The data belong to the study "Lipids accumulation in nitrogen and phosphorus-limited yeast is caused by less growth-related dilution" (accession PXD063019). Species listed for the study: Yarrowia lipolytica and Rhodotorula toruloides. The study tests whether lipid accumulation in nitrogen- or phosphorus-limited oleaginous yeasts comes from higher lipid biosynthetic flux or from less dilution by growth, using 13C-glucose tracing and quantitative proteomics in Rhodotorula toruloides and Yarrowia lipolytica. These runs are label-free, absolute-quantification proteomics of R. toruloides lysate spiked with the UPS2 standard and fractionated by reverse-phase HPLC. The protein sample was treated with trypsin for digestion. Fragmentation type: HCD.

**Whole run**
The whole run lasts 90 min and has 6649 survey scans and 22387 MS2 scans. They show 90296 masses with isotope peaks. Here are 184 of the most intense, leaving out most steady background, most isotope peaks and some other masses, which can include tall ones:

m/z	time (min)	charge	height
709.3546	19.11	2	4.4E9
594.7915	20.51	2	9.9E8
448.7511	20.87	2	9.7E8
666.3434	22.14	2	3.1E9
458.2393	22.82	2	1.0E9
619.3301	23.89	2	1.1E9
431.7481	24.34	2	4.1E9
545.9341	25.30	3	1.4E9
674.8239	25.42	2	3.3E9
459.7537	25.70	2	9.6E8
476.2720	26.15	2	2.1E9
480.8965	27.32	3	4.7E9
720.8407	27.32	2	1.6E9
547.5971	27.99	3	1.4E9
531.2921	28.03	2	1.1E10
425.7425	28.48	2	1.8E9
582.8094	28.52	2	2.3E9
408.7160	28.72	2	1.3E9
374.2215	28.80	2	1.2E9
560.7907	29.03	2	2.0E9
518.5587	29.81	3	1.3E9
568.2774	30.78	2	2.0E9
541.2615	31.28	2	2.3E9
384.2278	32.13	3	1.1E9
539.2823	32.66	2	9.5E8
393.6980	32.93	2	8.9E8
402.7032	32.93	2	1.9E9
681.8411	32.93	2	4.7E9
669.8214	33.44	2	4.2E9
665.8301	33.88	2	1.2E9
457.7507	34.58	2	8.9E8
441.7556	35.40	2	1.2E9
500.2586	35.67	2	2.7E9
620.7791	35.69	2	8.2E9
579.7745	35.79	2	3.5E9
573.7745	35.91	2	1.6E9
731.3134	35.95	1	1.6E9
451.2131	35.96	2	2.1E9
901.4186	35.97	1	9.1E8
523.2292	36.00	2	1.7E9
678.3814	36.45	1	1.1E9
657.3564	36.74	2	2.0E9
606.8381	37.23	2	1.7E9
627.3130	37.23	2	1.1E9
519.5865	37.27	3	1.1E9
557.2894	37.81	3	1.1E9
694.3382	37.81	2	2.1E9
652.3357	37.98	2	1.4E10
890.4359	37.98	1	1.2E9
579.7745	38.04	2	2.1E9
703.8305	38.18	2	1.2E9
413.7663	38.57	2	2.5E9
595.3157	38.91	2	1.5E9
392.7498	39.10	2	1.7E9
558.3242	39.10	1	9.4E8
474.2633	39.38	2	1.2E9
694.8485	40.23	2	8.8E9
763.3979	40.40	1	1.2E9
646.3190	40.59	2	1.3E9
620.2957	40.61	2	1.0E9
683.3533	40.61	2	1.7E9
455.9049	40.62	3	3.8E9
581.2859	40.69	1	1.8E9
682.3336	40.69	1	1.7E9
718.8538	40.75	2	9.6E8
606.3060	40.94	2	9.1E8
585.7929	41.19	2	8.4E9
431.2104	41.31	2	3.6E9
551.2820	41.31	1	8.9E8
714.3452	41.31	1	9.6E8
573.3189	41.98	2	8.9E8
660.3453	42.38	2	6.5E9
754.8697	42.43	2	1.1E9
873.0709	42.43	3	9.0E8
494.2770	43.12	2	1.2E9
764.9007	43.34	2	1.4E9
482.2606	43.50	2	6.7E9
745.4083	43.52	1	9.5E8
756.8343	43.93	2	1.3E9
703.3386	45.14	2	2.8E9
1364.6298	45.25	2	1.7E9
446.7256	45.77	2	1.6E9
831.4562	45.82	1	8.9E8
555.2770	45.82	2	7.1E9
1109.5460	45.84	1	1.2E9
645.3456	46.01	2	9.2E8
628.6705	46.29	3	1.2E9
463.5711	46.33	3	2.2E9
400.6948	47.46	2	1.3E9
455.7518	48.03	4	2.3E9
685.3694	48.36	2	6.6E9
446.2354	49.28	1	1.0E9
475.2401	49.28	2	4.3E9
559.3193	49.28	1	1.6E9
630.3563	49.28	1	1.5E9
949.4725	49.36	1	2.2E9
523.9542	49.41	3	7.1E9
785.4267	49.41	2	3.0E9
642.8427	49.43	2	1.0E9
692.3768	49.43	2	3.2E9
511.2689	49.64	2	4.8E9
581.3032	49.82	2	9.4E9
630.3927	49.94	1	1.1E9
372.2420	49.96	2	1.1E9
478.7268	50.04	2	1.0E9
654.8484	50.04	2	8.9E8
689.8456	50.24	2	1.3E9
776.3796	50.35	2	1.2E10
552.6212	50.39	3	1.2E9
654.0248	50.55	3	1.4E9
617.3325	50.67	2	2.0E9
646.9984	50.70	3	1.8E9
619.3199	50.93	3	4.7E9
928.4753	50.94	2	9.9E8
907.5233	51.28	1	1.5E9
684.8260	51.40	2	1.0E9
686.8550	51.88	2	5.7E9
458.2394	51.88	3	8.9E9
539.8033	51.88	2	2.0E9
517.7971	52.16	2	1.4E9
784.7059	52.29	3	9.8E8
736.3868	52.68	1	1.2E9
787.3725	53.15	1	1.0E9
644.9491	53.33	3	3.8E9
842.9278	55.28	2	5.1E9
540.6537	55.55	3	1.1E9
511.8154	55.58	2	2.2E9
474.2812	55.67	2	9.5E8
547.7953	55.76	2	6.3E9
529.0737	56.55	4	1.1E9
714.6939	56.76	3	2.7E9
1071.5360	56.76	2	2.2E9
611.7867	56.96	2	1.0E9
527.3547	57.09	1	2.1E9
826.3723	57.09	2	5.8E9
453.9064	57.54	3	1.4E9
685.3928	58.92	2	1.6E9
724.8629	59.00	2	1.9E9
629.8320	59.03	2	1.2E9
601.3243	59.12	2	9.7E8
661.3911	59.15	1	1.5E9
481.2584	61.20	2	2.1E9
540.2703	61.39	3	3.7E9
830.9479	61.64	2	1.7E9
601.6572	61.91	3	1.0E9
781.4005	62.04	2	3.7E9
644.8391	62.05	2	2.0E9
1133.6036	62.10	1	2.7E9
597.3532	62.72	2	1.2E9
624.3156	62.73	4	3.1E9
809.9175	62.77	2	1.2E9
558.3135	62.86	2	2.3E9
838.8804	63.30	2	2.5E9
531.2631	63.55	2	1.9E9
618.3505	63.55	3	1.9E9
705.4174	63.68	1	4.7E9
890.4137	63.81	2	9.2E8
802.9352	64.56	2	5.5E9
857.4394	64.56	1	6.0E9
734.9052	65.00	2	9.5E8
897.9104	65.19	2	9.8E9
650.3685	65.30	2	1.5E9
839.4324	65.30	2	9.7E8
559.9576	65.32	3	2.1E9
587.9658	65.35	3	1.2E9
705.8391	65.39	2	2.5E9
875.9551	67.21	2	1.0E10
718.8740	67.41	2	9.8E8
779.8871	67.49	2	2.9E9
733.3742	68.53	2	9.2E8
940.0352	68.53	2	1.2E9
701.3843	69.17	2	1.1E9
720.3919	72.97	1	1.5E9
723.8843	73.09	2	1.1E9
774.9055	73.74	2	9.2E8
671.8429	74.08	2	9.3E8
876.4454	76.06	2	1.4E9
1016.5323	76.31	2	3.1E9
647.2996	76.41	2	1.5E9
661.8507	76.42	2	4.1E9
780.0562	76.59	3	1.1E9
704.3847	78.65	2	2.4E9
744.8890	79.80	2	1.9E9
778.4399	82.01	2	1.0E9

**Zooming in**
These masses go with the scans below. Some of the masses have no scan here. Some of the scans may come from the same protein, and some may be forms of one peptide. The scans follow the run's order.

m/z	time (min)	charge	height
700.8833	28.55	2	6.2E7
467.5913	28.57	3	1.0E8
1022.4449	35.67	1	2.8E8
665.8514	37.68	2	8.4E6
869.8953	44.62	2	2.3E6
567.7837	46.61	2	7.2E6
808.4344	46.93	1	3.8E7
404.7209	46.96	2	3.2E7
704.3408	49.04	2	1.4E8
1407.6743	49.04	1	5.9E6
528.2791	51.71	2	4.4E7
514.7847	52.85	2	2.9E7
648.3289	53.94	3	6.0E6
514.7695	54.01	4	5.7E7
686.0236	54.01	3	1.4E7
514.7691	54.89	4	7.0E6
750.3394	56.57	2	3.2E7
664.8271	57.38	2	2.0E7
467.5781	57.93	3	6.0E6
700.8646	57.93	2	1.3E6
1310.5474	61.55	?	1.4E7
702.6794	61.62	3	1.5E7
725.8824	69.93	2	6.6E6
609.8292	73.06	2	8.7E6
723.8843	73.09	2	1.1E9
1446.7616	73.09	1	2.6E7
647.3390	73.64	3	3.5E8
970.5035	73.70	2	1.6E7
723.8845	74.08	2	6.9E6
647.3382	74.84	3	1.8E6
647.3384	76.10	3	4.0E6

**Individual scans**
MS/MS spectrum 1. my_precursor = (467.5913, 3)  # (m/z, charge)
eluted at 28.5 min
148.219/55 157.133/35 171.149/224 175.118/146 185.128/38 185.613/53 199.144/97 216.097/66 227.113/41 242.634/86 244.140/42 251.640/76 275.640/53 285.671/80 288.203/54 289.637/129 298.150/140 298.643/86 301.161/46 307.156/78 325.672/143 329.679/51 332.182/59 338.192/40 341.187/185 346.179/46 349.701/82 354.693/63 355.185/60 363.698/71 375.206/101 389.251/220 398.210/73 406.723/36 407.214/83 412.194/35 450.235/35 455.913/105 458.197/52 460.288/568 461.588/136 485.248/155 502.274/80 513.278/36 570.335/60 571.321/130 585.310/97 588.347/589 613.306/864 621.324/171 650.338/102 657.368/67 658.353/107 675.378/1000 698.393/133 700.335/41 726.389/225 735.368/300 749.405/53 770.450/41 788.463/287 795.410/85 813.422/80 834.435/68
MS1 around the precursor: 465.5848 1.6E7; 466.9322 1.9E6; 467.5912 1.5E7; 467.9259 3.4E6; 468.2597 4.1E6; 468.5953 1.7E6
Candidates:
1. SRGPSQLSQATIR (confidence 99%)
Protein: Proteophosphoglycan ppg4 (AAT19DRAFT_16727, A0A2T0A478)
What each peak is: 175.12 [y1] | 288.20 [y2] | 389.25 [y3] | 460.29 [y4] | 588.35 [y5] | 675.38 [y6] | 338.19 [y6 2+] | 788.46 [y7] | 657.37 [y12 2+] | 244.14 [b2] | 301.16 [b3] | 398.21 [b4] | 485.25 [b5] | 613.31 [b6] | 307.16 [b6 2+] | 726.39 [b7] | 363.70 [b7 2+] | 813.42 [b8] | 407.21 [b8 2+] | 570.34 [y5-H2O] | 571.32 [y5-NH3] | 285.67 [y5-H2O 2+] | 658.35 [y6-NH3] | 329.68 [y6-NH3 2+] | 770.45 [y7-H2O] | 227.11 [b2-NH3] | 298.15 [b6-H2O 2+] | 298.64 [b6-NH3 2+] | 354.69 [b7-H2O 2+] | 355.19 [b7-NH3 2+] | 795.41 [b8-H2O] | 585.31 [a6] | 698.39 [a7] | 461.59 [precursor-H2O 3+] | 216.10 [internal-SQ]

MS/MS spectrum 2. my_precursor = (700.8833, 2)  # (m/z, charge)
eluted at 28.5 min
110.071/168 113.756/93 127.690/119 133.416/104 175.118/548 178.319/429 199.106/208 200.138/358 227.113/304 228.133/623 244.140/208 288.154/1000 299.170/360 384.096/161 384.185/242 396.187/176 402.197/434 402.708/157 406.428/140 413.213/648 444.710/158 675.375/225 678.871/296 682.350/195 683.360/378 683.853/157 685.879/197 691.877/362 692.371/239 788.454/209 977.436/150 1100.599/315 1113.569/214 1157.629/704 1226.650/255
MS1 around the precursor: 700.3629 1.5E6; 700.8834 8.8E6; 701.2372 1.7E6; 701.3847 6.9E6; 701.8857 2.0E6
The same neutral mass as scan 1, in a different charge state and at about the same time. Shared peaks include that scan's b2, y1, y6 and y7.
Candidates:
1. SRGPSQLSQATIR (confidence 99%)
Protein: Proteophosphoglycan ppg4 (AAT19DRAFT_16727, A0A2T0A478)
What each peak is: 175.12 [y1] | 675.38 [y6] | 788.45 [y7] | 1100.60 [y10] | 1157.63 [y11] | 244.14 [b2] | 1113.57 [b11] | 1226.65 [b12] | 227.11 [b2-NH3] | 691.88 [precursor-H2O 2+] | 692.37 [precursor-NH3 2+]

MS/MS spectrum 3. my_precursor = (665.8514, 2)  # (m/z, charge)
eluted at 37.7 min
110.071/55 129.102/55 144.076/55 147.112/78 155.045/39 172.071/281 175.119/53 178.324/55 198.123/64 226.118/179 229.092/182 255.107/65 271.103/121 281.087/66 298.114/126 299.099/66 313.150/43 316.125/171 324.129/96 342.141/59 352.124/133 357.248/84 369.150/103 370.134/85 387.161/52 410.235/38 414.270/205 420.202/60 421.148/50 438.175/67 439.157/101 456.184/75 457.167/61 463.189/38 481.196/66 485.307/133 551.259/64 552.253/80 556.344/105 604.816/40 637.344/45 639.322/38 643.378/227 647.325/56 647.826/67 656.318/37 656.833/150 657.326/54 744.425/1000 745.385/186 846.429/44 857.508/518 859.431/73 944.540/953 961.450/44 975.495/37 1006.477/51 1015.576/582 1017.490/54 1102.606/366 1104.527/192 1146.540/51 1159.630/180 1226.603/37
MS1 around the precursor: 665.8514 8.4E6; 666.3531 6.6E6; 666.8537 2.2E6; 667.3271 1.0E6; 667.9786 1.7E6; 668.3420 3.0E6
Candidates:
1. NGGSASITSAAGPIK (confidence 99%)
Protein: BY PROTMAP: gi|472588354|gb|EMS25826.1| chromatin SPT2 family protein [Rhodosporidium toruloides NP11] gi|647396145|emb|CDR38168.1| RHTO0S03e04962g1_1 [Rhodosporidium toruloides] (FGENESH: predicted gene_1.664, A0A0K3C7K9)
What each peak is: 147.11 [y1] | 357.25 [y3] | 414.27 [y4] | 485.31 [y5] | 556.34 [y6] | 643.38 [y7] | 744.43 [y8] | 857.51 [y9] | 944.54 [y10] | 1015.58 [y11] | 1102.61 [y12] | 1159.63 [y13] | 172.07 [b2] | 229.09 [b3] | 316.13 [b4] | 387.16 [b5] | 129.10 [y1-H2O] | 155.05 [b2-NH3] | 298.11 [b4-H2O] | 299.10 [b4-NH3] | 369.15 [b5-H2O] | 370.13 [b5-NH3] | 456.18 [b6-H2O] | 457.17 [b6-NH3] | 144.08 [a2] | 226.12 [internal-AGP]

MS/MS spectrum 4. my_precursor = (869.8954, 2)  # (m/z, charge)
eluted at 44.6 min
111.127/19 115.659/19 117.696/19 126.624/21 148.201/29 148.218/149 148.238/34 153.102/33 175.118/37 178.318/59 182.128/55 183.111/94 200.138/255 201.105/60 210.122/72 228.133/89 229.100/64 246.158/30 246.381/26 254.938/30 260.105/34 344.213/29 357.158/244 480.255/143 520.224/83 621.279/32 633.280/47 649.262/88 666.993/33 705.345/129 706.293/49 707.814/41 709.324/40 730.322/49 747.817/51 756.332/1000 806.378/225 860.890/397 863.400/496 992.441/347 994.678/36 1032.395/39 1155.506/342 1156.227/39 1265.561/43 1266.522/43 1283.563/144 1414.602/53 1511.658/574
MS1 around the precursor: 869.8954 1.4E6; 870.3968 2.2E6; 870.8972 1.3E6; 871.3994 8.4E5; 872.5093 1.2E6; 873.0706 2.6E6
Candidates:
1. QVPMQYEGPGGDAYAR (confidence 99%)
Protein: BRCA1-associated protein (Rt10032_c06g2622, A0A511KF92)
What each peak is: 175.12 [y1] | 246.16 [y2] | 480.26 [y4] | 709.32 [y7] | 806.38 [y8] | 863.40 [y9] | 992.44 [y10] | 1155.51 [y11] | 1283.56 [y12] | 1414.60 [y13] | 1511.66 [y14] | 756.33 [y14 2+] | 228.13 [b2] | 1265.56 [y12-H2O] | 633.28 [y12-H2O 2+] | 747.82 [y14-NH3 2+] | 210.12 [b2-H2O] | 730.32 [b6-NH3] | 200.14 [a2] | 860.89 [precursor-H2O 2+] | 201.11 [internal-PM-CO] | 229.10 [internal-PM] | 260.11 [internal-MQ] | 357.16 [internal-PMQ] | 520.22 [internal-PMQY] | 649.26 [internal-PMQYE]

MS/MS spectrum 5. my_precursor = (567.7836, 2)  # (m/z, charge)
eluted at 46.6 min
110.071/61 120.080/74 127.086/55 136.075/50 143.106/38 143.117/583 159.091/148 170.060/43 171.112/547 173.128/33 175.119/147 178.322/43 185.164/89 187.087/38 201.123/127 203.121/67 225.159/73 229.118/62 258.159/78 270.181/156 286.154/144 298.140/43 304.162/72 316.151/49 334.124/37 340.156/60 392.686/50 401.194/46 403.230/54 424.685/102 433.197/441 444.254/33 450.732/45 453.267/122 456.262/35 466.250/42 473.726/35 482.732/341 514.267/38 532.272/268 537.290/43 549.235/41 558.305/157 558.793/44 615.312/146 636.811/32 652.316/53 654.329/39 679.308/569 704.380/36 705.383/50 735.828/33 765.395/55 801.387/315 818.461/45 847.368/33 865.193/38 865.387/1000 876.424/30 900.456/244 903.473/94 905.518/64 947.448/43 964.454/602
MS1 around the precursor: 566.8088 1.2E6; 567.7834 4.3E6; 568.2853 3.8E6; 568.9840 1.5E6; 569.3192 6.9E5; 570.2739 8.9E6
Candidates:
1. AVVWM[+15.9949]EVER (confidence 99%)
Protein: Pyridoxamine 5'-phosphate oxidase putative domain-containing protein (AAT19DRAFT_11086, A0A2S9ZX68)
What each peak is: 175.12 [y1] | 304.16 [y2] | 403.23 [y3] | 532.27 [y4] | 679.31 [y5] | 340.16 [y5 2+] | 865.39 [y6] | 433.20 [y6 2+] | 964.45 [y7] | 482.73 [y7 2+] | 171.11 [b2] | 270.18 [b3] | 456.26 [b4] | 286.15 [y2-H2O] | 514.27 [y4-H2O] | 615.31 [y5-CH4SO] | 801.39 [y6-CH4SO] | 424.69 [y6-NH3 2+] | 900.46 [y7-CH4SO] | 450.73 [y7-CH4SO 2+] | 473.73 [y7-H2O 2+] | 143.12 [a2] | 201.12 [internal-EV-CO] | 229.12 [internal-EV] | 334.12 [internal-WM[+15.9949]] | 159.09 [imm W]

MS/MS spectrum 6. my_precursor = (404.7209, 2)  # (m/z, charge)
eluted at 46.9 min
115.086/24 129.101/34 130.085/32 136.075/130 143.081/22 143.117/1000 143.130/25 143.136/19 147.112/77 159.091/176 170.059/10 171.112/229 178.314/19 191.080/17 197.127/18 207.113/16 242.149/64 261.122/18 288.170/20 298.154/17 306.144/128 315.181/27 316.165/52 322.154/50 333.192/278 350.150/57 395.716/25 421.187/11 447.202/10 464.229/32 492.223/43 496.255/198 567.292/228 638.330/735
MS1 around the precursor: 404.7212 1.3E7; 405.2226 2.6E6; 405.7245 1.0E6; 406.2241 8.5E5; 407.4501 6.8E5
Candidates:
1. GLAAYWK (confidence 98%)
Protein: Pyridoxamine 5'-phosphate oxidase putative domain-containing protein (AAT19DRAFT_11086, A0A2S9ZX68)
What each peak is: 147.11 [y1] | 333.19 [y2] | 496.26 [y3] | 567.29 [y4] | 638.33 [y5] | 171.11 [b2] | 242.15 [b3] | 129.10 [y1-H2O] | 130.09 [y1-NH3] | 315.18 [y2-H2O] | 316.17 [y2-NH3] | 143.12 [a2] | 395.72 [precursor-H2O 2+] | 115.09 [internal-AA-CO] | 143.08 [internal-AA] | 306.14 [internal-AAY] | 322.15 [internal-YW-CO] | 350.15 [internal-YW] | 421.19 [internal-AYW] | 492.22 [internal-AAYW] | 136.08 [imm Y] | 159.09 [imm W]

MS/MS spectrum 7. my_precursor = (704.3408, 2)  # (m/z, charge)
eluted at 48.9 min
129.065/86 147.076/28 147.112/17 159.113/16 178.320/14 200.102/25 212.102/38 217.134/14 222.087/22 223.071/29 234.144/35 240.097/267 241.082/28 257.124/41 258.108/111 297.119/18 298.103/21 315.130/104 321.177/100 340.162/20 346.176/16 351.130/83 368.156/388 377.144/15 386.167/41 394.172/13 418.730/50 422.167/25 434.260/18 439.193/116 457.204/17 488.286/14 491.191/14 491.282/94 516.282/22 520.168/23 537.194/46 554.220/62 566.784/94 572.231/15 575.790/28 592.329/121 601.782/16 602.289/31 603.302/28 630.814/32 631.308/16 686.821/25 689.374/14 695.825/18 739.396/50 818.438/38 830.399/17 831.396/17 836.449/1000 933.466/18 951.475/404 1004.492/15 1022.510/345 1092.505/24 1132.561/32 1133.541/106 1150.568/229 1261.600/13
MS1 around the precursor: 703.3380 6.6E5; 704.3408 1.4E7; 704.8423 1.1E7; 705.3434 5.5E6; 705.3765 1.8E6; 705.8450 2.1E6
Candidates:
1. EQQADPFTGLSSK (confidence 99%)
Protein: Cytochrome c oxidase subunit IV (AAT19DRAFT_13628, A0A2T0AC31)
What each peak is: 147.11 [y1] | 234.14 [y2] | 321.18 [y3] | 434.26 [y4] | 491.28 [y5] | 592.33 [y6] | 739.40 [y7] | 836.45 [y8] | 418.73 [y8 2+] | 951.48 [y9] | 1022.51 [y10] | 1150.57 [y11] | 575.79 [y11 2+] | 258.11 [b2] | 386.17 [b3] | 457.20 [b4] | 572.23 [b5] | 818.44 [y8-H2O] | 933.47 [y9-H2O] | 1132.56 [y11-H2O] | 1133.54 [y11-NH3] | 566.78 [y11-H2O 2+] | 1261.60 [y12-NH3] | 630.81 [y12-H2O 2+] | 631.31 [y12-NH3 2+] | 240.10 [b2-H2O] | 241.08 [b2-NH3] | 368.16 [b3-H2O] | 439.19 [b4-H2O] | 554.22 [b5-H2O] | 695.83 [precursor-NH3 2+] | 200.10 [internal-QA] | 257.12 [internal-QQ] | 315.13 [internal-QAD] | 346.18 [internal-PFT] | 516.28 [internal-PFTGL]

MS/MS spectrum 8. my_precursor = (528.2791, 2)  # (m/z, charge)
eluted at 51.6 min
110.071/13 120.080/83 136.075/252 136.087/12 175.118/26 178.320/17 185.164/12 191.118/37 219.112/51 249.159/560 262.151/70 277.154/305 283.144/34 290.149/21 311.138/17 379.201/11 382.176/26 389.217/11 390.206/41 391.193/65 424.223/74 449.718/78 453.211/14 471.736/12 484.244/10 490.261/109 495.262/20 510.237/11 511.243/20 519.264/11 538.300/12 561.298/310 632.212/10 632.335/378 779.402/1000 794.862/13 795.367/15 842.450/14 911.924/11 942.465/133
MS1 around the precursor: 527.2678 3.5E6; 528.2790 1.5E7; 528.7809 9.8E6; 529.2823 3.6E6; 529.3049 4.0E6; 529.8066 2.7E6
Candidates:
1. LYFAAVESR (confidence 99%)
Protein: FY-rich domain containing protein (Rt10032_c05g2489, A0A511KDU3)
What each peak is: 175.12 [y1] | 262.15 [y2] | 391.19 [y3] | 490.26 [y4] | 561.30 [y5] | 632.34 [y6] | 779.40 [y7] | 390.21 [y7 2+] | 942.47 [y8] | 471.74 [y8 2+] | 277.15 [b2] | 424.22 [b3] | 495.26 [b4] | 249.16 [a2] | 191.12 [internal-FA-CO] | 219.11 [internal-FA] | 283.14 [internal-YF-CO] | 290.15 [internal-FAA] | 311.14 [internal-YF] | 382.18 [internal-YFA] | 389.22 [internal-FAAV] | 453.21 [internal-YFAA] | 120.08 [imm F] | 136.08 [imm Y]

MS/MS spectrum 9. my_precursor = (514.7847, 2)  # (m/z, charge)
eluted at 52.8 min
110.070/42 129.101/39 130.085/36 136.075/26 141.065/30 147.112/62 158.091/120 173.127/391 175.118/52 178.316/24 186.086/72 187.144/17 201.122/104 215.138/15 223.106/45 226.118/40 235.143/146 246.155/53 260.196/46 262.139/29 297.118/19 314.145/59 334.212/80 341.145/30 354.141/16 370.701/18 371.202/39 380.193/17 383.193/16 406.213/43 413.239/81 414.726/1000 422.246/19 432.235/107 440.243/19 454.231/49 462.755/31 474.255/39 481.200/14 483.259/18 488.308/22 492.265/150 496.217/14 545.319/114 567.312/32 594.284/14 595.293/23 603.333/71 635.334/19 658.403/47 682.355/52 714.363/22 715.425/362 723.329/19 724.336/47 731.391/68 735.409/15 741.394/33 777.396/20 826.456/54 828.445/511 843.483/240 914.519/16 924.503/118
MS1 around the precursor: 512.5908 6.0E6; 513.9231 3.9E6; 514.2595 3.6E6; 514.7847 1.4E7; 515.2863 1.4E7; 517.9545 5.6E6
Candidates:
1. NAQGLLWAR (confidence 99%)
Protein: BY PROTMAP: gi|472586126|gb|EMS23654.1| Legume-like lectin [Rhodosporidium toruloides NP11] gi|647397790|emb|CDR41054.1| RHTO0S05e11254g1_1 [Rhodosporidium toruloides] (FGENESH: predicted gene_12.327, A0A0K3CSZ4)
What each peak is: 175.12 [y1] | 246.16 [y2] | 432.24 [y3] | 545.32 [y4] | 658.40 [y5] | 715.43 [y6] | 843.48 [y7] | 422.25 [y7 2+] | 914.52 [y8] | 186.09 [b2] | 314.15 [b3] | 826.46 [y7-NH3] | 297.12 [b3-NH3] | 354.14 [b4-NH3] | 158.09 [a2]

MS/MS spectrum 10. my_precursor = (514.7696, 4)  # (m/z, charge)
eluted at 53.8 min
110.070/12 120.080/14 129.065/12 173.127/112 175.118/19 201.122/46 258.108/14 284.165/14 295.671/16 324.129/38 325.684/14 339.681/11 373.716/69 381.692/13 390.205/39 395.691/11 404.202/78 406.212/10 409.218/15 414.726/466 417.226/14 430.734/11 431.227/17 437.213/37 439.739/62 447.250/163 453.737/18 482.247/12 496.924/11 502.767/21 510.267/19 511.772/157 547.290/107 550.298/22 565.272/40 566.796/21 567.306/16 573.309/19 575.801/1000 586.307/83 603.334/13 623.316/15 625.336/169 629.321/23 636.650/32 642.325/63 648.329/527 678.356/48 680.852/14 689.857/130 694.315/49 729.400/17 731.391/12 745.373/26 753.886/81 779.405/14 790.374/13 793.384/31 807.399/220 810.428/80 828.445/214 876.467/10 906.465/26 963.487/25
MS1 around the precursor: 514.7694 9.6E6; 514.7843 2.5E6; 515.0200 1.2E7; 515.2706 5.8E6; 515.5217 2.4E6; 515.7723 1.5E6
Candidates:
1. IGEHLQEVGAEFGVTTGRR (confidence 99%)
Protein: Adenylosuccinate synthetase (AAT19DRAFT_12170, A0A2T0AFH0)
What each peak is: 175.12 [y1] | 295.67 [y5 2+] | 373.72 [y7 2+] | 447.25 [y8 2+] | 511.77 [y9 2+] | 547.29 [y10 2+] | 575.80 [y11 2+] | 625.34 [y12 2+] | 417.23 [y12 3+] | 689.86 [y13 2+] | 753.89 [y14 2+] | 810.43 [y15 2+] | 586.31 [y16 3+] | 629.32 [y17 3+] | 648.33 [y18 3+] | 437.21 [b4] | 550.30 [b5] | 678.36 [b6] | 339.68 [b6 2+] | 807.40 [b7] | 404.20 [b7 2+] | 906.47 [b8] | 453.74 [b8 2+] | 963.49 [b9] | 482.25 [b9 2+] | 573.31 [y5-NH3] | 729.40 [y7-NH3] | 876.47 [y8-NH3] | 502.77 [y9-H2O 2+] | 566.80 [y11-H2O 2+] | 680.85 [y13-H2O 2+] | 745.37 [y14-NH3 2+] | 790.37 [b7-NH3] | 395.69 [b7-NH3 2+] | 409.22 [a4] | 779.41 [a7] | 510.27 [precursor-H2O 4+] | 129.07 [internal-GA] | 173.13 [internal-VT-CO] | 201.12 [internal-VT] | 258.11 [internal-QE] | 324.13 [internal-GEH] | 110.07 [imm H] | 120.08 [imm F]

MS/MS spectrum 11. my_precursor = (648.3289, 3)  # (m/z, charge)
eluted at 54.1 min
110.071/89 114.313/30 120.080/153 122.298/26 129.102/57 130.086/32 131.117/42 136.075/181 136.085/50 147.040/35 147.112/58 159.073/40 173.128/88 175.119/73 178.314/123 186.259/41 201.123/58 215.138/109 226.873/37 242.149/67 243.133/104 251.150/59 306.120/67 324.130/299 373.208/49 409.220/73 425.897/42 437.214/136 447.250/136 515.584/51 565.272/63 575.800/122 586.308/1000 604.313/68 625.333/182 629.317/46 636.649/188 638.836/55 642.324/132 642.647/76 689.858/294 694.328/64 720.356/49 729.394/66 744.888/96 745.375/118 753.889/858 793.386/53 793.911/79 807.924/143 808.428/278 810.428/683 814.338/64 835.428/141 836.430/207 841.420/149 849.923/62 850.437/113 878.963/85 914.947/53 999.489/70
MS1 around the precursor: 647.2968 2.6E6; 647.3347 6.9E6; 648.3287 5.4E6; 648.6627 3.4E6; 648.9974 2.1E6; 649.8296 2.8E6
Against scan 10, this peptide measures about 113.08 Da lighter. Shared peaks include scan 10's y8 2+, y11 2+, y12 2+, y13 2+, y14 2+, y15 2+, y16 3+ and y17 3+. Shifted by that mass: that scan's b4 to 324.13 (b3 here), b5 to 437.21 (b4 here), b6 to 565.27 (b5 here), b8 to 793.39 (b7 here).
Candidates:
1. GEHLQEVGAEFGVTTGRR (confidence 90%)
Protein: Adenylosuccinate synthetase (AAT19DRAFT_12170, A0A2T0AFH0)
What each peak is: 175.12 [y1] | 447.25 [y8 2+] | 575.80 [y11 2+] | 625.33 [y12 2+] | 689.86 [y13 2+] | 753.89 [y14 2+] | 810.43 [y15 2+] | 878.96 [y16 2+] | 586.31 [y16 3+] | 629.32 [y17 3+] | 324.13 [b3] | 437.21 [b4] | 565.27 [b5] | 793.39 [b7] | 729.39 [y7-NH3] | 744.89 [y14-H2O 2+] | 745.38 [y14-NH3 2+] | 306.12 [b3-H2O] | 409.22 [a4] | 642.32 [precursor-H2O 3+] | 642.65 [precursor-NH3 3+] | 173.13 [internal-VT-CO] | 201.12 [internal-VT] | 242.15 [internal-LQ] | 251.15 [internal-HL] | 110.07 [imm H] | 120.08 [imm F]

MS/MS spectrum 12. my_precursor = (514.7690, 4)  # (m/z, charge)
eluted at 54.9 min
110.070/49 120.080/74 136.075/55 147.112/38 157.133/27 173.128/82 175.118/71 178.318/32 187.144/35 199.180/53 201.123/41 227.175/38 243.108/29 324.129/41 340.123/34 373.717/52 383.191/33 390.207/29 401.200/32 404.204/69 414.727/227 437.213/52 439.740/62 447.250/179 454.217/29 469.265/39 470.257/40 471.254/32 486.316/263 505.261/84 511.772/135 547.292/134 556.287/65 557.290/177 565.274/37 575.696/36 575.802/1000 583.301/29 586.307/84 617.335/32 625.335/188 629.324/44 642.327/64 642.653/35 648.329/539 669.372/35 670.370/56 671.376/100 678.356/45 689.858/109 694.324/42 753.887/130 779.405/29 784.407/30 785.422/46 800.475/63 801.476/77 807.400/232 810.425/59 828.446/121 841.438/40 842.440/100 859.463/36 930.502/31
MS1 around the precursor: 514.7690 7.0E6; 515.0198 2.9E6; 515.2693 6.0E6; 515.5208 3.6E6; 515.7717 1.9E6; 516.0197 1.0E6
Same precursor as scan 10. Recurring here: scan 10's y11 2+, y12 2+, y13 2+, y14 2+, y15 2+, y16 3+, y17 3+ and y18 3+.
Candidates:
1. IGEHLQEVGAEFGVTTGRR (confidence 99%)
Protein: Adenylosuccinate synthetase (AAT19DRAFT_12170, A0A2T0AFH0)
What each peak is: 175.12 [y1] | 373.72 [y7 2+] | 447.25 [y8 2+] | 511.77 [y9 2+] | 547.29 [y10 2+] | 575.80 [y11 2+] | 625.34 [y12 2+] | 689.86 [y13 2+] | 753.89 [y14 2+] | 810.43 [y15 2+] | 586.31 [y16 3+] | 629.32 [y17 3+] | 648.33 [y18 3+] | 437.21 [b4] | 678.36 [b6] | 807.40 [b7] | 404.20 [b7 2+] | 779.41 [a7] | 173.13 [internal-VT-CO] | 201.12 [internal-VT] | 324.13 [internal-GEH] | 470.26 [internal-LQEV] | 110.07 [imm H] | 120.08 [imm F]

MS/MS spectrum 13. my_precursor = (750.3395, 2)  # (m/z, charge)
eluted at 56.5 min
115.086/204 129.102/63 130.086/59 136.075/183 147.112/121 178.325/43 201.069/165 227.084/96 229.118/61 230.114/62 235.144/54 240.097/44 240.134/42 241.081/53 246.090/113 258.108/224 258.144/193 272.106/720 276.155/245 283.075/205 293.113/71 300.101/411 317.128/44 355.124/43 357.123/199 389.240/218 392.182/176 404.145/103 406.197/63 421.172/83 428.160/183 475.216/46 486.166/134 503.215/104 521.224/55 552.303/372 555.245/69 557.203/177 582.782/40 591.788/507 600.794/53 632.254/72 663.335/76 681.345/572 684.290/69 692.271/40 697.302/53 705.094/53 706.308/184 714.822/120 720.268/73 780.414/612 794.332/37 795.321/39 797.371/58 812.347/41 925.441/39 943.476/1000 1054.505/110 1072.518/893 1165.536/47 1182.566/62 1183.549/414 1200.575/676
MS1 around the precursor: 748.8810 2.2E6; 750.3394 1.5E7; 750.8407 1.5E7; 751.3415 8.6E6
Candidates:
1. AC[+125.0477]QEYVEYIEK (confidence 99%)
Protein: Adenylosuccinate synthetase (AAT19DRAFT_12170, A0A2T0AFH0)
What each peak is: 147.11 [y1] | 276.16 [y2] | 389.24 [y3] | 552.30 [y4] | 681.35 [y5] | 780.41 [y6] | 943.48 [y7] | 1072.52 [y8] | 1200.58 [y9] | 600.79 [y9 2+] | 714.82 [y10 2+] | 300.10 [b2] | 428.16 [b3] | 557.20 [b4] | 720.27 [b5] | 129.10 [y1-H2O] | 130.09 [y1-NH3] | 258.14 [y2-H2O] | 663.34 [y5-H2O] | 1054.51 [y8-H2O] | 1182.57 [y9-H2O] | 1183.55 [y9-NH3] | 591.79 [y9-H2O 2+] | 706.31 [y10-NH3 2+] | 272.11 [a2] | 692.27 [a5] | 229.12 [internal-VE] | 230.11 [internal-QE-CO] | 240.10 [internal-QE-H2O] | 258.11 [internal-QE] | 293.11 [internal-EY] | 357.12 [internal-C[+125.0477]Q] | 392.18 [internal-EYV] | 406.20 [internal-EYI] | 421.17 [internal-QEY] | 486.17 [internal-C[+125.0477]QE] | 521.22 [internal-EYVE] | 555.25 [internal-YVEY] | 136.08 [imm Y]

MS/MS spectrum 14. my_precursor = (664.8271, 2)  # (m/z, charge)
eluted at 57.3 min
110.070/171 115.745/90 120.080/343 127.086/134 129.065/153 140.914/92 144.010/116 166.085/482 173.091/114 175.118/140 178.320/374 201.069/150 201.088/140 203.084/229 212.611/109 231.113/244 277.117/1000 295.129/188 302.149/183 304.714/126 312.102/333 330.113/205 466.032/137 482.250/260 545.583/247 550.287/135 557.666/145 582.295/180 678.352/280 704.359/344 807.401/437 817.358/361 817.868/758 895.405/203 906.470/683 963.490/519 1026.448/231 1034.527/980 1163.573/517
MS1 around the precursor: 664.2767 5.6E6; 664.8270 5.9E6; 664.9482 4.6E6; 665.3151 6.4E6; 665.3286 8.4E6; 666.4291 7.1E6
Compared with scan 10, this peptide measures about 727.41 Da lighter. Shared peaks include scan 10's b6, b7, b8, b9 and b9 2+.
Candidates:
1. IGEHLQEVGAEF (confidence 99%)
Protein: Adenylosuccinate synthetase (AAT19DRAFT_12170, A0A2T0AFH0)
What each peak is: 166.09 [y1] | 295.13 [y2] | 678.35 [b6] | 807.40 [b7] | 906.47 [b8] | 963.49 [b9] | 482.25 [b9 2+] | 1034.53 [b10] | 1163.57 [b11] | 582.30 [b11 2+] | 277.12 [y2-H2O] | 129.07 [internal-GA] | 173.09 [internal-AE-CO] | 201.09 [internal-AE] | 110.07 [imm H] | 120.08 [imm F]

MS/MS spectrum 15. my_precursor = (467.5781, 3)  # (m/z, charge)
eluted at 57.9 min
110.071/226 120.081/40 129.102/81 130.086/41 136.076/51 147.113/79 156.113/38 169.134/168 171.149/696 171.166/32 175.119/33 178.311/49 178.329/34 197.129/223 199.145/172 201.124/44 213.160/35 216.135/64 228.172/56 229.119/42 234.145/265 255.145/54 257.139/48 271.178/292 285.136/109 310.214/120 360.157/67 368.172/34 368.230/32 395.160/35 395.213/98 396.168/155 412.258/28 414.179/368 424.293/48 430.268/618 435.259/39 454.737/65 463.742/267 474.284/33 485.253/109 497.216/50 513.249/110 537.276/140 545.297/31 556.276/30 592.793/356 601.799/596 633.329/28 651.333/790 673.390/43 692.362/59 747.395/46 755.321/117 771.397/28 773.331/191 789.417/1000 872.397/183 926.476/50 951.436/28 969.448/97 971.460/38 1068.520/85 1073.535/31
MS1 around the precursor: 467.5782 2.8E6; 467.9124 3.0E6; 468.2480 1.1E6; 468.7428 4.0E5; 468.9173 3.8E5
Candidates:
1. VVEFHPFDPVSK (confidence 99%)
Protein: Plasma membrane ATPase (YALI1_B28659g, A0A1D8N8T8, Yarrowia lipolytica)
What each peak is: 147.11 [y1] | 234.15 [y2] | 430.27 [y4] | 545.30 [y5] | 692.36 [y6] | 789.42 [y7] | 395.21 [y7 2+] | 926.48 [y8] | 463.74 [y8 2+] | 537.28 [y9 2+] | 601.80 [y10 2+] | 651.33 [y11 2+] | 199.15 [b2] | 971.46 [b8] | 1068.52 [b9] | 129.10 [y1-H2O] | 130.09 [y1-NH3] | 216.14 [y2-H2O] | 412.26 [y4-H2O] | 454.74 [y8-H2O 2+] | 592.79 [y10-H2O 2+] | 171.15 [a2] | 169.13 [internal-PV-CO] | 197.13 [internal-PV] | 201.12 [internal-VE-CO] | 229.12 [internal-VE] | 257.14 [internal-FH-CO] | 285.14 [internal-FH] | 360.16 [internal-PFD] | 396.17 [internal-EFH-H2O] | 414.18 [internal-EFH] | 497.22 [internal-HPFD] | 513.25 [internal-VEFH] | 556.28 [internal-PFDPV] | 110.07 [imm H] | 120.08 [imm F]

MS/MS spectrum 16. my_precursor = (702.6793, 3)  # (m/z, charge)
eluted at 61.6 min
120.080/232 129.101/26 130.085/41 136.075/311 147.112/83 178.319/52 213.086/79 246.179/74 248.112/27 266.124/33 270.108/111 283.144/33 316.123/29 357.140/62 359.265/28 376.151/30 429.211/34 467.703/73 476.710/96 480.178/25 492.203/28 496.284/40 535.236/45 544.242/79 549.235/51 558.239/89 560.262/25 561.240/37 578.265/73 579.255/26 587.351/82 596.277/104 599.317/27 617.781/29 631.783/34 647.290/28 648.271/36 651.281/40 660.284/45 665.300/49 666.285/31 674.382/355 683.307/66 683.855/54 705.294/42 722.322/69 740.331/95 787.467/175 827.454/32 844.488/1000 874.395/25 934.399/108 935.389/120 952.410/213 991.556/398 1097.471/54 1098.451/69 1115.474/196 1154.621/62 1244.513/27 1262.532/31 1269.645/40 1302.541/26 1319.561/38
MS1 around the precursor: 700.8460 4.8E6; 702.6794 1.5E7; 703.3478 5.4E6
Candidates:
1. QHSGSVSGPDYFGLSNNIVK (confidence 99%)
Protein: FY-rich domain containing protein (Rt10032_c05g2489, A0A511KDU3)
What each peak is: 147.11 [y1] | 246.18 [y2] | 359.27 [y3] | 587.35 [y5] | 674.38 [y6] | 787.47 [y7] | 844.49 [y8] | 991.56 [y9] | 496.28 [y9 2+] | 1154.62 [y10] | 1269.65 [y11] | 683.86 [y12 2+] | 266.12 [b2] | 596.28 [b6] | 683.31 [b7] | 740.33 [b8] | 952.41 [b10] | 476.71 [b10 2+] | 1115.47 [b11] | 558.24 [b11 2+] | 1262.53 [b12] | 1319.56 [b13] | 660.28 [b13 2+] | 874.40 [b17 2+] | 129.10 [y1-H2O] | 130.09 [y1-NH3] | 827.45 [y8-NH3] | 248.11 [b2-H2O] | 480.18 [b5-NH3] | 578.27 [b6-H2O] | 579.26 [b6-NH3] | 665.30 [b7-H2O] | 666.29 [b7-NH3] | 722.32 [b8-H2O] | 934.40 [b10-H2O] | 935.39 [b10-NH3] | 467.70 [b10-H2O 2+] | 1097.47 [b11-H2O] | 1098.45 [b11-NH3] | 549.24 [b11-H2O 2+] | 1302.54 [b13-NH3] | 651.28 [b13-H2O 2+] | 213.09 [internal-PD] | 270.11 [internal-GPD] | 316.12 [internal-SNN] | 357.14 [internal-SGPD] | 376.15 [internal-PDY] | 429.21 [internal-LSNN] | 120.08 [imm F] | 136.08 [imm Y]

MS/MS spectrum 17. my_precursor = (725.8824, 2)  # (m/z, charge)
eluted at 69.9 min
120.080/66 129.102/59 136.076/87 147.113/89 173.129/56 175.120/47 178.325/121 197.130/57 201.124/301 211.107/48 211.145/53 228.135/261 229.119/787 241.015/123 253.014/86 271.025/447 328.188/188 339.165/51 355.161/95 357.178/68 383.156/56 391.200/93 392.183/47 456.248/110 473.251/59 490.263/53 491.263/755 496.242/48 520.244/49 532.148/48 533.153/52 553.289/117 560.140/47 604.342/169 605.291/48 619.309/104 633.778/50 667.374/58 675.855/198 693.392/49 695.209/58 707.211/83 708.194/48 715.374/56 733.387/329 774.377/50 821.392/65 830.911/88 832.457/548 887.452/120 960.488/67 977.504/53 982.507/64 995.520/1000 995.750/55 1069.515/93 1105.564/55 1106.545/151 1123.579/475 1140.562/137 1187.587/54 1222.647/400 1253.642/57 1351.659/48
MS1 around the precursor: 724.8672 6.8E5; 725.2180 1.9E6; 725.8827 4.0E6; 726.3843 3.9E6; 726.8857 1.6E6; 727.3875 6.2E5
Candidates:
1. VEVQYVELPGW[+3.9949]K (confidence 85%)
Protein: Adenylosuccinate synthetase (AAT19DRAFT_12170, A0A2T0AFH0)
What each peak is: 147.11 [y1] | 491.26 [y4] | 604.34 [y5] | 733.39 [y6] | 832.46 [y7] | 995.52 [y8] | 1123.58 [y9] | 1222.65 [y10] | 229.12 [b2] | 328.19 [b3] | 456.25 [b4] | 619.31 [b5] | 129.10 [y1-H2O] | 473.25 [y4-H2O] | 715.37 [y6-H2O] | 977.50 [y8-H2O] | 1105.56 [y9-H2O] | 1106.55 [y9-NH3] | 553.29 [y9-H2O 2+] | 211.11 [b2-H2O] | 201.12 [a2] | 211.15 [internal-LP] | 228.14 [internal-VQ] | 339.17 [internal-EVQ-H2O] | 357.18 [internal-EVQ] | 391.20 [internal-VQY] | 392.18 [internal-YVE] | 490.26 [internal-VQYV] | 520.24 [internal-EVQY] | 136.08 [imm Y]

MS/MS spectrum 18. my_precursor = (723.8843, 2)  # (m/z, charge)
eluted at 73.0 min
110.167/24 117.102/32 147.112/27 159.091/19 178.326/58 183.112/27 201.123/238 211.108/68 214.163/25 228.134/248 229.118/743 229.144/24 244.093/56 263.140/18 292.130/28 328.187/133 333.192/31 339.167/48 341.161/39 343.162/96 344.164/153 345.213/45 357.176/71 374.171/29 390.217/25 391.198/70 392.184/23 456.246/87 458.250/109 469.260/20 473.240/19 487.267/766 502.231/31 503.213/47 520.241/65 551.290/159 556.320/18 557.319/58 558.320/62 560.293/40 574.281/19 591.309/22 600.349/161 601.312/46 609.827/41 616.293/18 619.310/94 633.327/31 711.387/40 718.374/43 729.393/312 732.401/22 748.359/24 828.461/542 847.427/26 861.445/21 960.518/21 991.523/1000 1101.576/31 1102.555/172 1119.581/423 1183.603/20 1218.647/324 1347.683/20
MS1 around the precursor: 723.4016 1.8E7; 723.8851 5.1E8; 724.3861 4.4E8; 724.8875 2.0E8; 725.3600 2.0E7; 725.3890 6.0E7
Compared with scan 17, the neutral mass is about 4.00 Da lighter. Shared peaks include scan 17's b2, b3, b4, b5 and y1. Shifted by that mass: scan 17's y4 to 487.27, y5 to 600.35, y6 to 729.39, y7 to 828.46, y8 to 991.52.
Candidates:
1. VEVQYVELPGWK (confidence 99%)
Protein: Adenylosuccinate synthetase (AAT19DRAFT_12170, A0A2T0AFH0)
What each peak is: 147.11 [y1] | 333.19 [y2] | 390.22 [y3] | 487.27 [y4] | 600.35 [y5] | 729.39 [y6] | 828.46 [y7] | 991.52 [y8] | 1119.58 [y9] | 560.29 [y9 2+] | 1218.65 [y10] | 609.83 [y10 2+] | 1347.68 [y11] | 229.12 [b2] | 328.19 [b3] | 456.25 [b4] | 619.31 [b5] | 718.37 [b6] | 847.43 [b7] | 960.52 [b8] | 711.39 [y6-H2O] | 1101.58 [y9-H2O] | 1102.56 [y9-NH3] | 551.29 [y9-H2O 2+] | 601.31 [y10-NH3 2+] | 211.11 [b2-H2O] | 201.12 [a2] | 228.13 [internal-VQ] | 263.14 [internal-YV] | 292.13 [internal-QY] | 339.17 [internal-EVQ-H2O] | 341.16 [internal-PGW] | 357.18 [internal-EVQ] | 374.17 [internal-YVE-H2O] | 391.20 [internal-VQY] | 392.18 [internal-YVE] | 520.24 [internal-EVQY] | 159.09 [imm W]

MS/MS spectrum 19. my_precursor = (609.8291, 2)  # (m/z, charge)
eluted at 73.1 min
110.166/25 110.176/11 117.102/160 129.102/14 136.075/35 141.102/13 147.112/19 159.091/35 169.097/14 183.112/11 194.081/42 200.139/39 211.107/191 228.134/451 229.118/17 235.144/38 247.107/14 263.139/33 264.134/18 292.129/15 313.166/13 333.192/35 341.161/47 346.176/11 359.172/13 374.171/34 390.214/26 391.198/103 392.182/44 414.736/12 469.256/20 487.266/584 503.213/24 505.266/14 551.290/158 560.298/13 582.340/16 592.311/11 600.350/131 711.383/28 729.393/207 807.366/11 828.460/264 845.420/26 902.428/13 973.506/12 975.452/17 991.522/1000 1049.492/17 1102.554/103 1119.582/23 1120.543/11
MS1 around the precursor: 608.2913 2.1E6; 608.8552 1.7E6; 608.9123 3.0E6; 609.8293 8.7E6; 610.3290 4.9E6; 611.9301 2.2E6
Against scan 18, this peptide measures about 228.11 Da lighter. The two peak together, so the shorter may have broken off the longer in the ion source. Shared peaks include scan 18's y3, y4, y5, y6, y7, y8, y9 and y9 2+. Moved by the same mass: scan 18's b4 to 228.13 (b2 here), b5 to 391.20 (b3 here).
Candidates:
1. VQYVELPGWK (confidence 99%)
Protein: Adenylosuccinate synthetase (AAT19DRAFT_12170, A0A2T0AFH0)
What each peak is: 147.11 [y1] | 333.19 [y2] | 390.21 [y3] | 487.27 [y4] | 600.35 [y5] | 729.39 [y6] | 828.46 [y7] | 414.74 [y7 2+] | 991.52 [y8] | 1119.58 [y9] | 560.30 [y9 2+] | 228.13 [b2] | 391.20 [b3] | 129.10 [y1-H2O] | 469.26 [y4-H2O] | 711.38 [y6-H2O] | 973.51 [y8-H2O] | 1102.55 [y9-NH3] | 551.29 [y9-H2O 2+] | 211.11 [b2-NH3] | 374.17 [b3-NH3] | 200.14 [a2] | 229.12 [internal-VE] | 235.14 [internal-YV-CO] | 263.14 [internal-YV] | 264.13 [internal-QY-CO] | 292.13 [internal-QY] | 341.16 [internal-PGW] | 392.18 [internal-YVE] | 505.27 [internal-YVEL] | 136.08 [imm Y] | 159.09 [imm W]

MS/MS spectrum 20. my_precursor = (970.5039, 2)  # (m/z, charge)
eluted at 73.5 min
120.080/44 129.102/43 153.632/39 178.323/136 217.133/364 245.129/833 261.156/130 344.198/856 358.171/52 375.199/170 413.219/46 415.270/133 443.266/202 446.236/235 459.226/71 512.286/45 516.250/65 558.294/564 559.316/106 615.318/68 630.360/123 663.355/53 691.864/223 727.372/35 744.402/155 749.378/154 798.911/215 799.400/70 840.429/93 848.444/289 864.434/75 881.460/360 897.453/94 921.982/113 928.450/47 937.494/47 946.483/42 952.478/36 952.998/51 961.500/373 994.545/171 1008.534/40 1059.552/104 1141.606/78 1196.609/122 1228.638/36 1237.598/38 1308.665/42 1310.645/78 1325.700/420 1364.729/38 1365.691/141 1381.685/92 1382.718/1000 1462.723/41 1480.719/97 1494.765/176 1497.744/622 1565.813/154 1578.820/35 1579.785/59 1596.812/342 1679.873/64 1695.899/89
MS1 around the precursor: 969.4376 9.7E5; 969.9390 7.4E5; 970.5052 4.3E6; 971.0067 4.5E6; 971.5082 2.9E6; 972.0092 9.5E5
Candidates:
1. PFVVDGPSFIHNALANNK (confidence 99%)
Protein: Adenylosuccinate synthetase (AAT19DRAFT_12170, A0A2T0AFH0)
What each peak is: 261.16 [y2] | 375.20 [y3] | 446.24 [y4] | 559.32 [y5] | 630.36 [y6] | 744.40 [y7] | 881.46 [y8] | 994.55 [y9] | 1141.61 [y10] | 1228.64 [y11] | 1325.70 [y12] | 663.36 [y12 2+] | 1382.72 [y13] | 691.86 [y13 2+] | 1497.74 [y14] | 749.38 [y14 2+] | 1596.81 [y15] | 798.91 [y15 2+] | 1695.90 [y16] | 848.44 [y16 2+] | 921.98 [y17 2+] | 245.13 [b2] | 344.20 [b3] | 443.27 [b4] | 558.29 [b5] | 615.32 [b6] | 799.40 [b8] | 1059.55 [b10] | 1196.61 [b11] | 1310.65 [b12] | 1381.69 [b13] | 1494.77 [b14] | 1565.81 [b15] | 1679.87 [b16] | 840.43 [b16 2+] | 897.45 [b17 2+] | 129.10 [y1-H2O] | 358.17 [y3-NH3] | 727.37 [y7-NH3] | 864.43 [y8-NH3] | 1308.67 [y12-NH3] | 1365.69 [y13-NH3] | 1480.72 [y14-NH3] | 1578.82 [y15-H2O] | 1579.79 [y15-NH3] | 928.45 [b9-H2O] | 217.13 [a2] | 415.27 [a4] | 961.50 [precursor-H2O 2+] | 120.08 [imm F]

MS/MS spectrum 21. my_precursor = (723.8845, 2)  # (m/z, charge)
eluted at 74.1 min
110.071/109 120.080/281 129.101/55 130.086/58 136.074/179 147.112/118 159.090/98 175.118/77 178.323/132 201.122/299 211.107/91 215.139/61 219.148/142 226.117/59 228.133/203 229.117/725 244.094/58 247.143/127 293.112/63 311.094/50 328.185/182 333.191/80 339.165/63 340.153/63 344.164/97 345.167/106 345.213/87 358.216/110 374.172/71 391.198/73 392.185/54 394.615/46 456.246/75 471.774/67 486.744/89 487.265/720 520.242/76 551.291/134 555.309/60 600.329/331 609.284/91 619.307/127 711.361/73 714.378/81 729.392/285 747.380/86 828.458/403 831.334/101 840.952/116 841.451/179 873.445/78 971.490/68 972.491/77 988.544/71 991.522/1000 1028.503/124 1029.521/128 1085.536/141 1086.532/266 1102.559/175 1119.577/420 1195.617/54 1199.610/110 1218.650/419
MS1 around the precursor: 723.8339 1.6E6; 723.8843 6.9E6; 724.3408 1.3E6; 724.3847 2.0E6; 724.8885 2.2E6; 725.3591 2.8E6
Same precursor as scan 18. Shared peaks include that scan's y1, y2, y4, y6, y7, y8, y9 and y10.
Candidates:
1. VEVQYVELPGWK (confidence 99%)
Protein: Adenylosuccinate synthetase (AAT19DRAFT_12170, A0A2T0AFH0)
What each peak is: 147.11 [y1] | 333.19 [y2] | 487.27 [y4] | 729.39 [y6] | 828.46 [y7] | 991.52 [y8] | 1119.58 [y9] | 1218.65 [y10] | 229.12 [b2] | 328.19 [b3] | 456.25 [b4] | 619.31 [b5] | 129.10 [y1-H2O] | 130.09 [y1-NH3] | 1102.56 [y9-NH3] | 551.29 [y9-H2O 2+] | 211.11 [b2-H2O] | 201.12 [a2] | 228.13 [internal-VQ] | 391.20 [internal-VQY] | 520.24 [internal-EVQY] | 136.07 [imm Y] | 159.09 [imm W]

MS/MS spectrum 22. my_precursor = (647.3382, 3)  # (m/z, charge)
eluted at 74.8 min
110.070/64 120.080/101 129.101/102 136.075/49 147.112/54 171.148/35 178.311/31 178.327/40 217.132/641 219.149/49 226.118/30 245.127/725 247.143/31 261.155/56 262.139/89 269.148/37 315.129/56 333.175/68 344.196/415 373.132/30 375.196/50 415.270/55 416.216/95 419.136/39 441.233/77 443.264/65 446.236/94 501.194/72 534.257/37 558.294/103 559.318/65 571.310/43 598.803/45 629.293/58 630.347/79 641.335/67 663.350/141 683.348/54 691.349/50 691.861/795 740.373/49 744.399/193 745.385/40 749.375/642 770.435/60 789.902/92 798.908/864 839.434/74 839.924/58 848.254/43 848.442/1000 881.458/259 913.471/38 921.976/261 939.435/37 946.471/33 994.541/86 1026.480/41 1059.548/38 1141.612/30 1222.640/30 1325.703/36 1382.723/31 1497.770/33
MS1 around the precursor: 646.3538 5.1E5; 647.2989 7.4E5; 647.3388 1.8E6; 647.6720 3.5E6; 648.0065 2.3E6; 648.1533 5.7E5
The same neutral mass as scan 20, in a different charge state. Shared peaks include that scan's y12, y12 2+, y13, y13 2+, y14 2+, y15 2+, y16 2+ and y17 2+.
Candidates:
1. PFVVDGPSFIHNALANNK (confidence 99%)
Protein: Adenylosuccinate synthetase (AAT19DRAFT_12170, A0A2T0AFH0)
What each peak is: 147.11 [y1] | 261.16 [y2] | 375.20 [y3] | 446.24 [y4] | 559.32 [y5] | 630.35 [y6] | 744.40 [y7] | 881.46 [y8] | 441.23 [y8 2+] | 994.54 [y9] | 1141.61 [y10] | 571.31 [y10 2+] | 1325.70 [y12] | 663.35 [y12 2+] | 1382.72 [y13] | 691.86 [y13 2+] | 749.38 [y14 2+] | 798.91 [y15 2+] | 848.44 [y16 2+] | 921.98 [y17 2+] | 245.13 [b2] | 344.20 [b3] | 443.26 [b4] | 558.29 [b5] | 946.47 [b9] | 1059.55 [b10] | 598.80 [b11 2+] | 691.35 [b13 2+] | 129.10 [y1-H2O] | 683.35 [y13-NH3 2+] | 740.37 [y14-H2O 2+] | 789.90 [y15-H2O 2+] | 839.43 [y16-H2O 2+] | 839.92 [y16-NH3 2+] | 913.47 [y17-NH3 2+] | 217.13 [a2] | 415.27 [a4] | 641.34 [precursor-H2O 3+] | 219.15 [internal-FV-CO] | 247.14 [internal-FV] | 110.07 [imm H] | 120.08 [imm F]

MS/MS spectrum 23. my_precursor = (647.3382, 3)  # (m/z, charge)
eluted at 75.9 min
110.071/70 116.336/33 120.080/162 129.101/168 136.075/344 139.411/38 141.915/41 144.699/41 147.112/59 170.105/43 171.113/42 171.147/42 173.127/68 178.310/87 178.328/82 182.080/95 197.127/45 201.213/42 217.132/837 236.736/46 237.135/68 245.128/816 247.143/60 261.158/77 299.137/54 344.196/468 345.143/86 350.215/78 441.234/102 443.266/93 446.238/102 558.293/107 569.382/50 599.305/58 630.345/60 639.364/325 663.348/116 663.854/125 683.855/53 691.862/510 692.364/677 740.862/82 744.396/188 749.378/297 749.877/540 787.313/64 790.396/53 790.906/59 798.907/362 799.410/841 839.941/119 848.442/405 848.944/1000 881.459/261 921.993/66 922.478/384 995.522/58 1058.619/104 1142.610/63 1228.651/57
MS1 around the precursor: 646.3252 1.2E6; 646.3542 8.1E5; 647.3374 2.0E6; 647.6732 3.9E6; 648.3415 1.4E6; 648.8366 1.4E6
The same precursor as scan 22. Recurring here: that scan's y8, y8 2+, y12 2+, y13 2+, y14 2+, y15 2+, y16 2+ and y17 2+.
Candidates:
1. PFVVDGPSFIHNALANNK (confidence 99%)
Protein: Adenylosuccinate synthetase (AAT19DRAFT_12170, A0A2T0AFH0)
What each peak is: 147.11 [y1] | 261.16 [y2] | 446.24 [y4] | 630.35 [y6] | 744.40 [y7] | 881.46 [y8] | 441.23 [y8 2+] | 1228.65 [y11] | 663.35 [y12 2+] | 691.86 [y13 2+] | 749.38 [y14 2+] | 798.91 [y15 2+] | 848.44 [y16 2+] | 921.99 [y17 2+] | 245.13 [b2] | 344.20 [b3] | 443.27 [b4] | 558.29 [b5] | 799.41 [b8] | 129.10 [y1-H2O] | 740.86 [y14-NH3 2+] | 790.40 [y15-NH3 2+] | 839.94 [y16-NH3 2+] | 217.13 [a2] | 247.14 [internal-FV] | 110.07 [imm H] | 120.08 [imm F] | 663.85 [y12 2+ isotope] | 692.36 [y13 2+ isotope]

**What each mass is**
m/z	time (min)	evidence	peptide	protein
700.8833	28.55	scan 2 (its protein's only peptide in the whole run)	SRGPSQLSQATIR	Proteophosphoglycan ppg4 (A0A2T0A478) (rests on one peptide)
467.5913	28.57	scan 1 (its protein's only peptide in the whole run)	SRGPSQLSQATIR	Proteophosphoglycan ppg4 (A0A2T0A478) (rests on one peptide)
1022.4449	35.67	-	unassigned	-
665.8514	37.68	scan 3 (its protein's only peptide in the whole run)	NGGSASITSAAGPIK	BY PROTMAP: gi|472588354|gb|EMS25826.1| chromatin SPT2 family protein [Rhodosporidium toruloides NP11] gi|647396145|emb|CDR38168.1| RHTO0S03e04962g1_1 [Rhodosporidium toruloides] (A0A0K3C7K9) (rests on one peptide)
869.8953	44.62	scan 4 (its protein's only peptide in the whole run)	QVPMQYEGPGGDAYAR	BRCA1-associated protein (A0A511KF92) (rests on one peptide)
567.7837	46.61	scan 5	AVVWM[+15.9949]EVER	Pyridoxamine 5'-phosphate oxidase putative domain-containing protein (A0A2S9ZX68)
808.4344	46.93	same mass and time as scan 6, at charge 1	GLAAYWK	Pyridoxamine 5'-phosphate oxidase putative domain-containing protein (A0A2S9ZX68)
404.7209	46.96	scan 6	GLAAYWK	Pyridoxamine 5'-phosphate oxidase putative domain-containing protein (A0A2S9ZX68)
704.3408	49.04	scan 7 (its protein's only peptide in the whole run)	EQQADPFTGLSSK	Cytochrome c oxidase subunit IV (A0A2T0AC31) (rests on one peptide)
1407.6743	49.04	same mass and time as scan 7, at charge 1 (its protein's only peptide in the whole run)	EQQADPFTGLSSK	Cytochrome c oxidase subunit IV (A0A2T0AC31) (rests on one peptide)
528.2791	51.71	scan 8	LYFAAVESR	FY-rich domain containing protein (A0A511KDU3)
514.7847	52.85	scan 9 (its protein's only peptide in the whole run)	NAQGLLWAR	BY PROTMAP: gi|472586126|gb|EMS23654.1| Legume-like lectin [Rhodosporidium toruloides NP11] gi|647397790|emb|CDR41054.1| RHTO0S05e11254g1_1 [Rhodosporidium toruloides] (A0A0K3CSZ4) (rests on one peptide)
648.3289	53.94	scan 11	GEHLQEVGAEFGVTTGRR	Adenylosuccinate synthetase (A0A2T0AFH0)
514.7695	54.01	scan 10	IGEHLQEVGAEFGVTTGRR	Adenylosuccinate synthetase (A0A2T0AFH0)
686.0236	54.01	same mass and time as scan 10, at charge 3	IGEHLQEVGAEFGVTTGRR	Adenylosuccinate synthetase (A0A2T0AFH0)
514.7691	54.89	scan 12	IGEHLQEVGAEFGVTTGRR	Adenylosuccinate synthetase (A0A2T0AFH0)
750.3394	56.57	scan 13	AC[+125.0477]QEYVEYIEK	Adenylosuccinate synthetase (A0A2T0AFH0)
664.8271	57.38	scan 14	IGEHLQEVGAEF	Adenylosuccinate synthetase (A0A2T0AFH0)
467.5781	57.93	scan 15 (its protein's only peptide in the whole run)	VVEFHPFDPVSK	Plasma membrane ATPase (A0A1D8N8T8) (rests on one peptide)
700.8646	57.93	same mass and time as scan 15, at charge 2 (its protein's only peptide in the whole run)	VVEFHPFDPVSK	Plasma membrane ATPase (A0A1D8N8T8) (rests on one peptide)
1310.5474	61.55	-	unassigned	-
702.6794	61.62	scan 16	QHSGSVSGPDYFGLSNNIVK	FY-rich domain containing protein (A0A511KDU3)
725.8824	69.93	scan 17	VEVQYVELPGW[+3.9949]K	Adenylosuccinate synthetase (A0A2T0AFH0)
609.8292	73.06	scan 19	VQYVELPGWK	Adenylosuccinate synthetase (A0A2T0AFH0)
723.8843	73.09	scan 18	VEVQYVELPGWK	Adenylosuccinate synthetase (A0A2T0AFH0)
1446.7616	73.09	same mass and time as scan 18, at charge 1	VEVQYVELPGWK	Adenylosuccinate synthetase (A0A2T0AFH0)
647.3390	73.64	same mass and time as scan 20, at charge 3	PFVVDGPSFIHNALANNK	Adenylosuccinate synthetase (A0A2T0AFH0)
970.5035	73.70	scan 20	PFVVDGPSFIHNALANNK	Adenylosuccinate synthetase (A0A2T0AFH0)
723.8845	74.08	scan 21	VEVQYVELPGWK	Adenylosuccinate synthetase (A0A2T0AFH0)
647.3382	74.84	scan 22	PFVVDGPSFIHNALANNK	Adenylosuccinate synthetase (A0A2T0AFH0)
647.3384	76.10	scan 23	PFVVDGPSFIHNALANNK	Adenylosuccinate synthetase (A0A2T0AFH0)

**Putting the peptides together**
- Scans 5 and 6: 2 peptides of Pyridoxamine 5'-phosphate oxidase putative domain-containing protein (AAT19DRAFT_11086, A0A2S9ZX68). These scans cover residues 127-135 and 196-202 of its 297 residues.
- Scans 8 and 16: 2 peptides of FY-rich domain containing protein (Rt10032_c05g2489, A0A511KDU3). These scans cover residues 106-114 and 560-579 of its 766 residues.
- Scans 10, 11, 12, 13, 14, 17, 18, 19, 20, 21, 22 and 23: 7 peptides of Adenylosuccinate synthetase (AAT19DRAFT_12170, A0A2T0AFH0). These scans cover residues 206-223, 293-311, 375-386 and 401-411 of its 435 residues.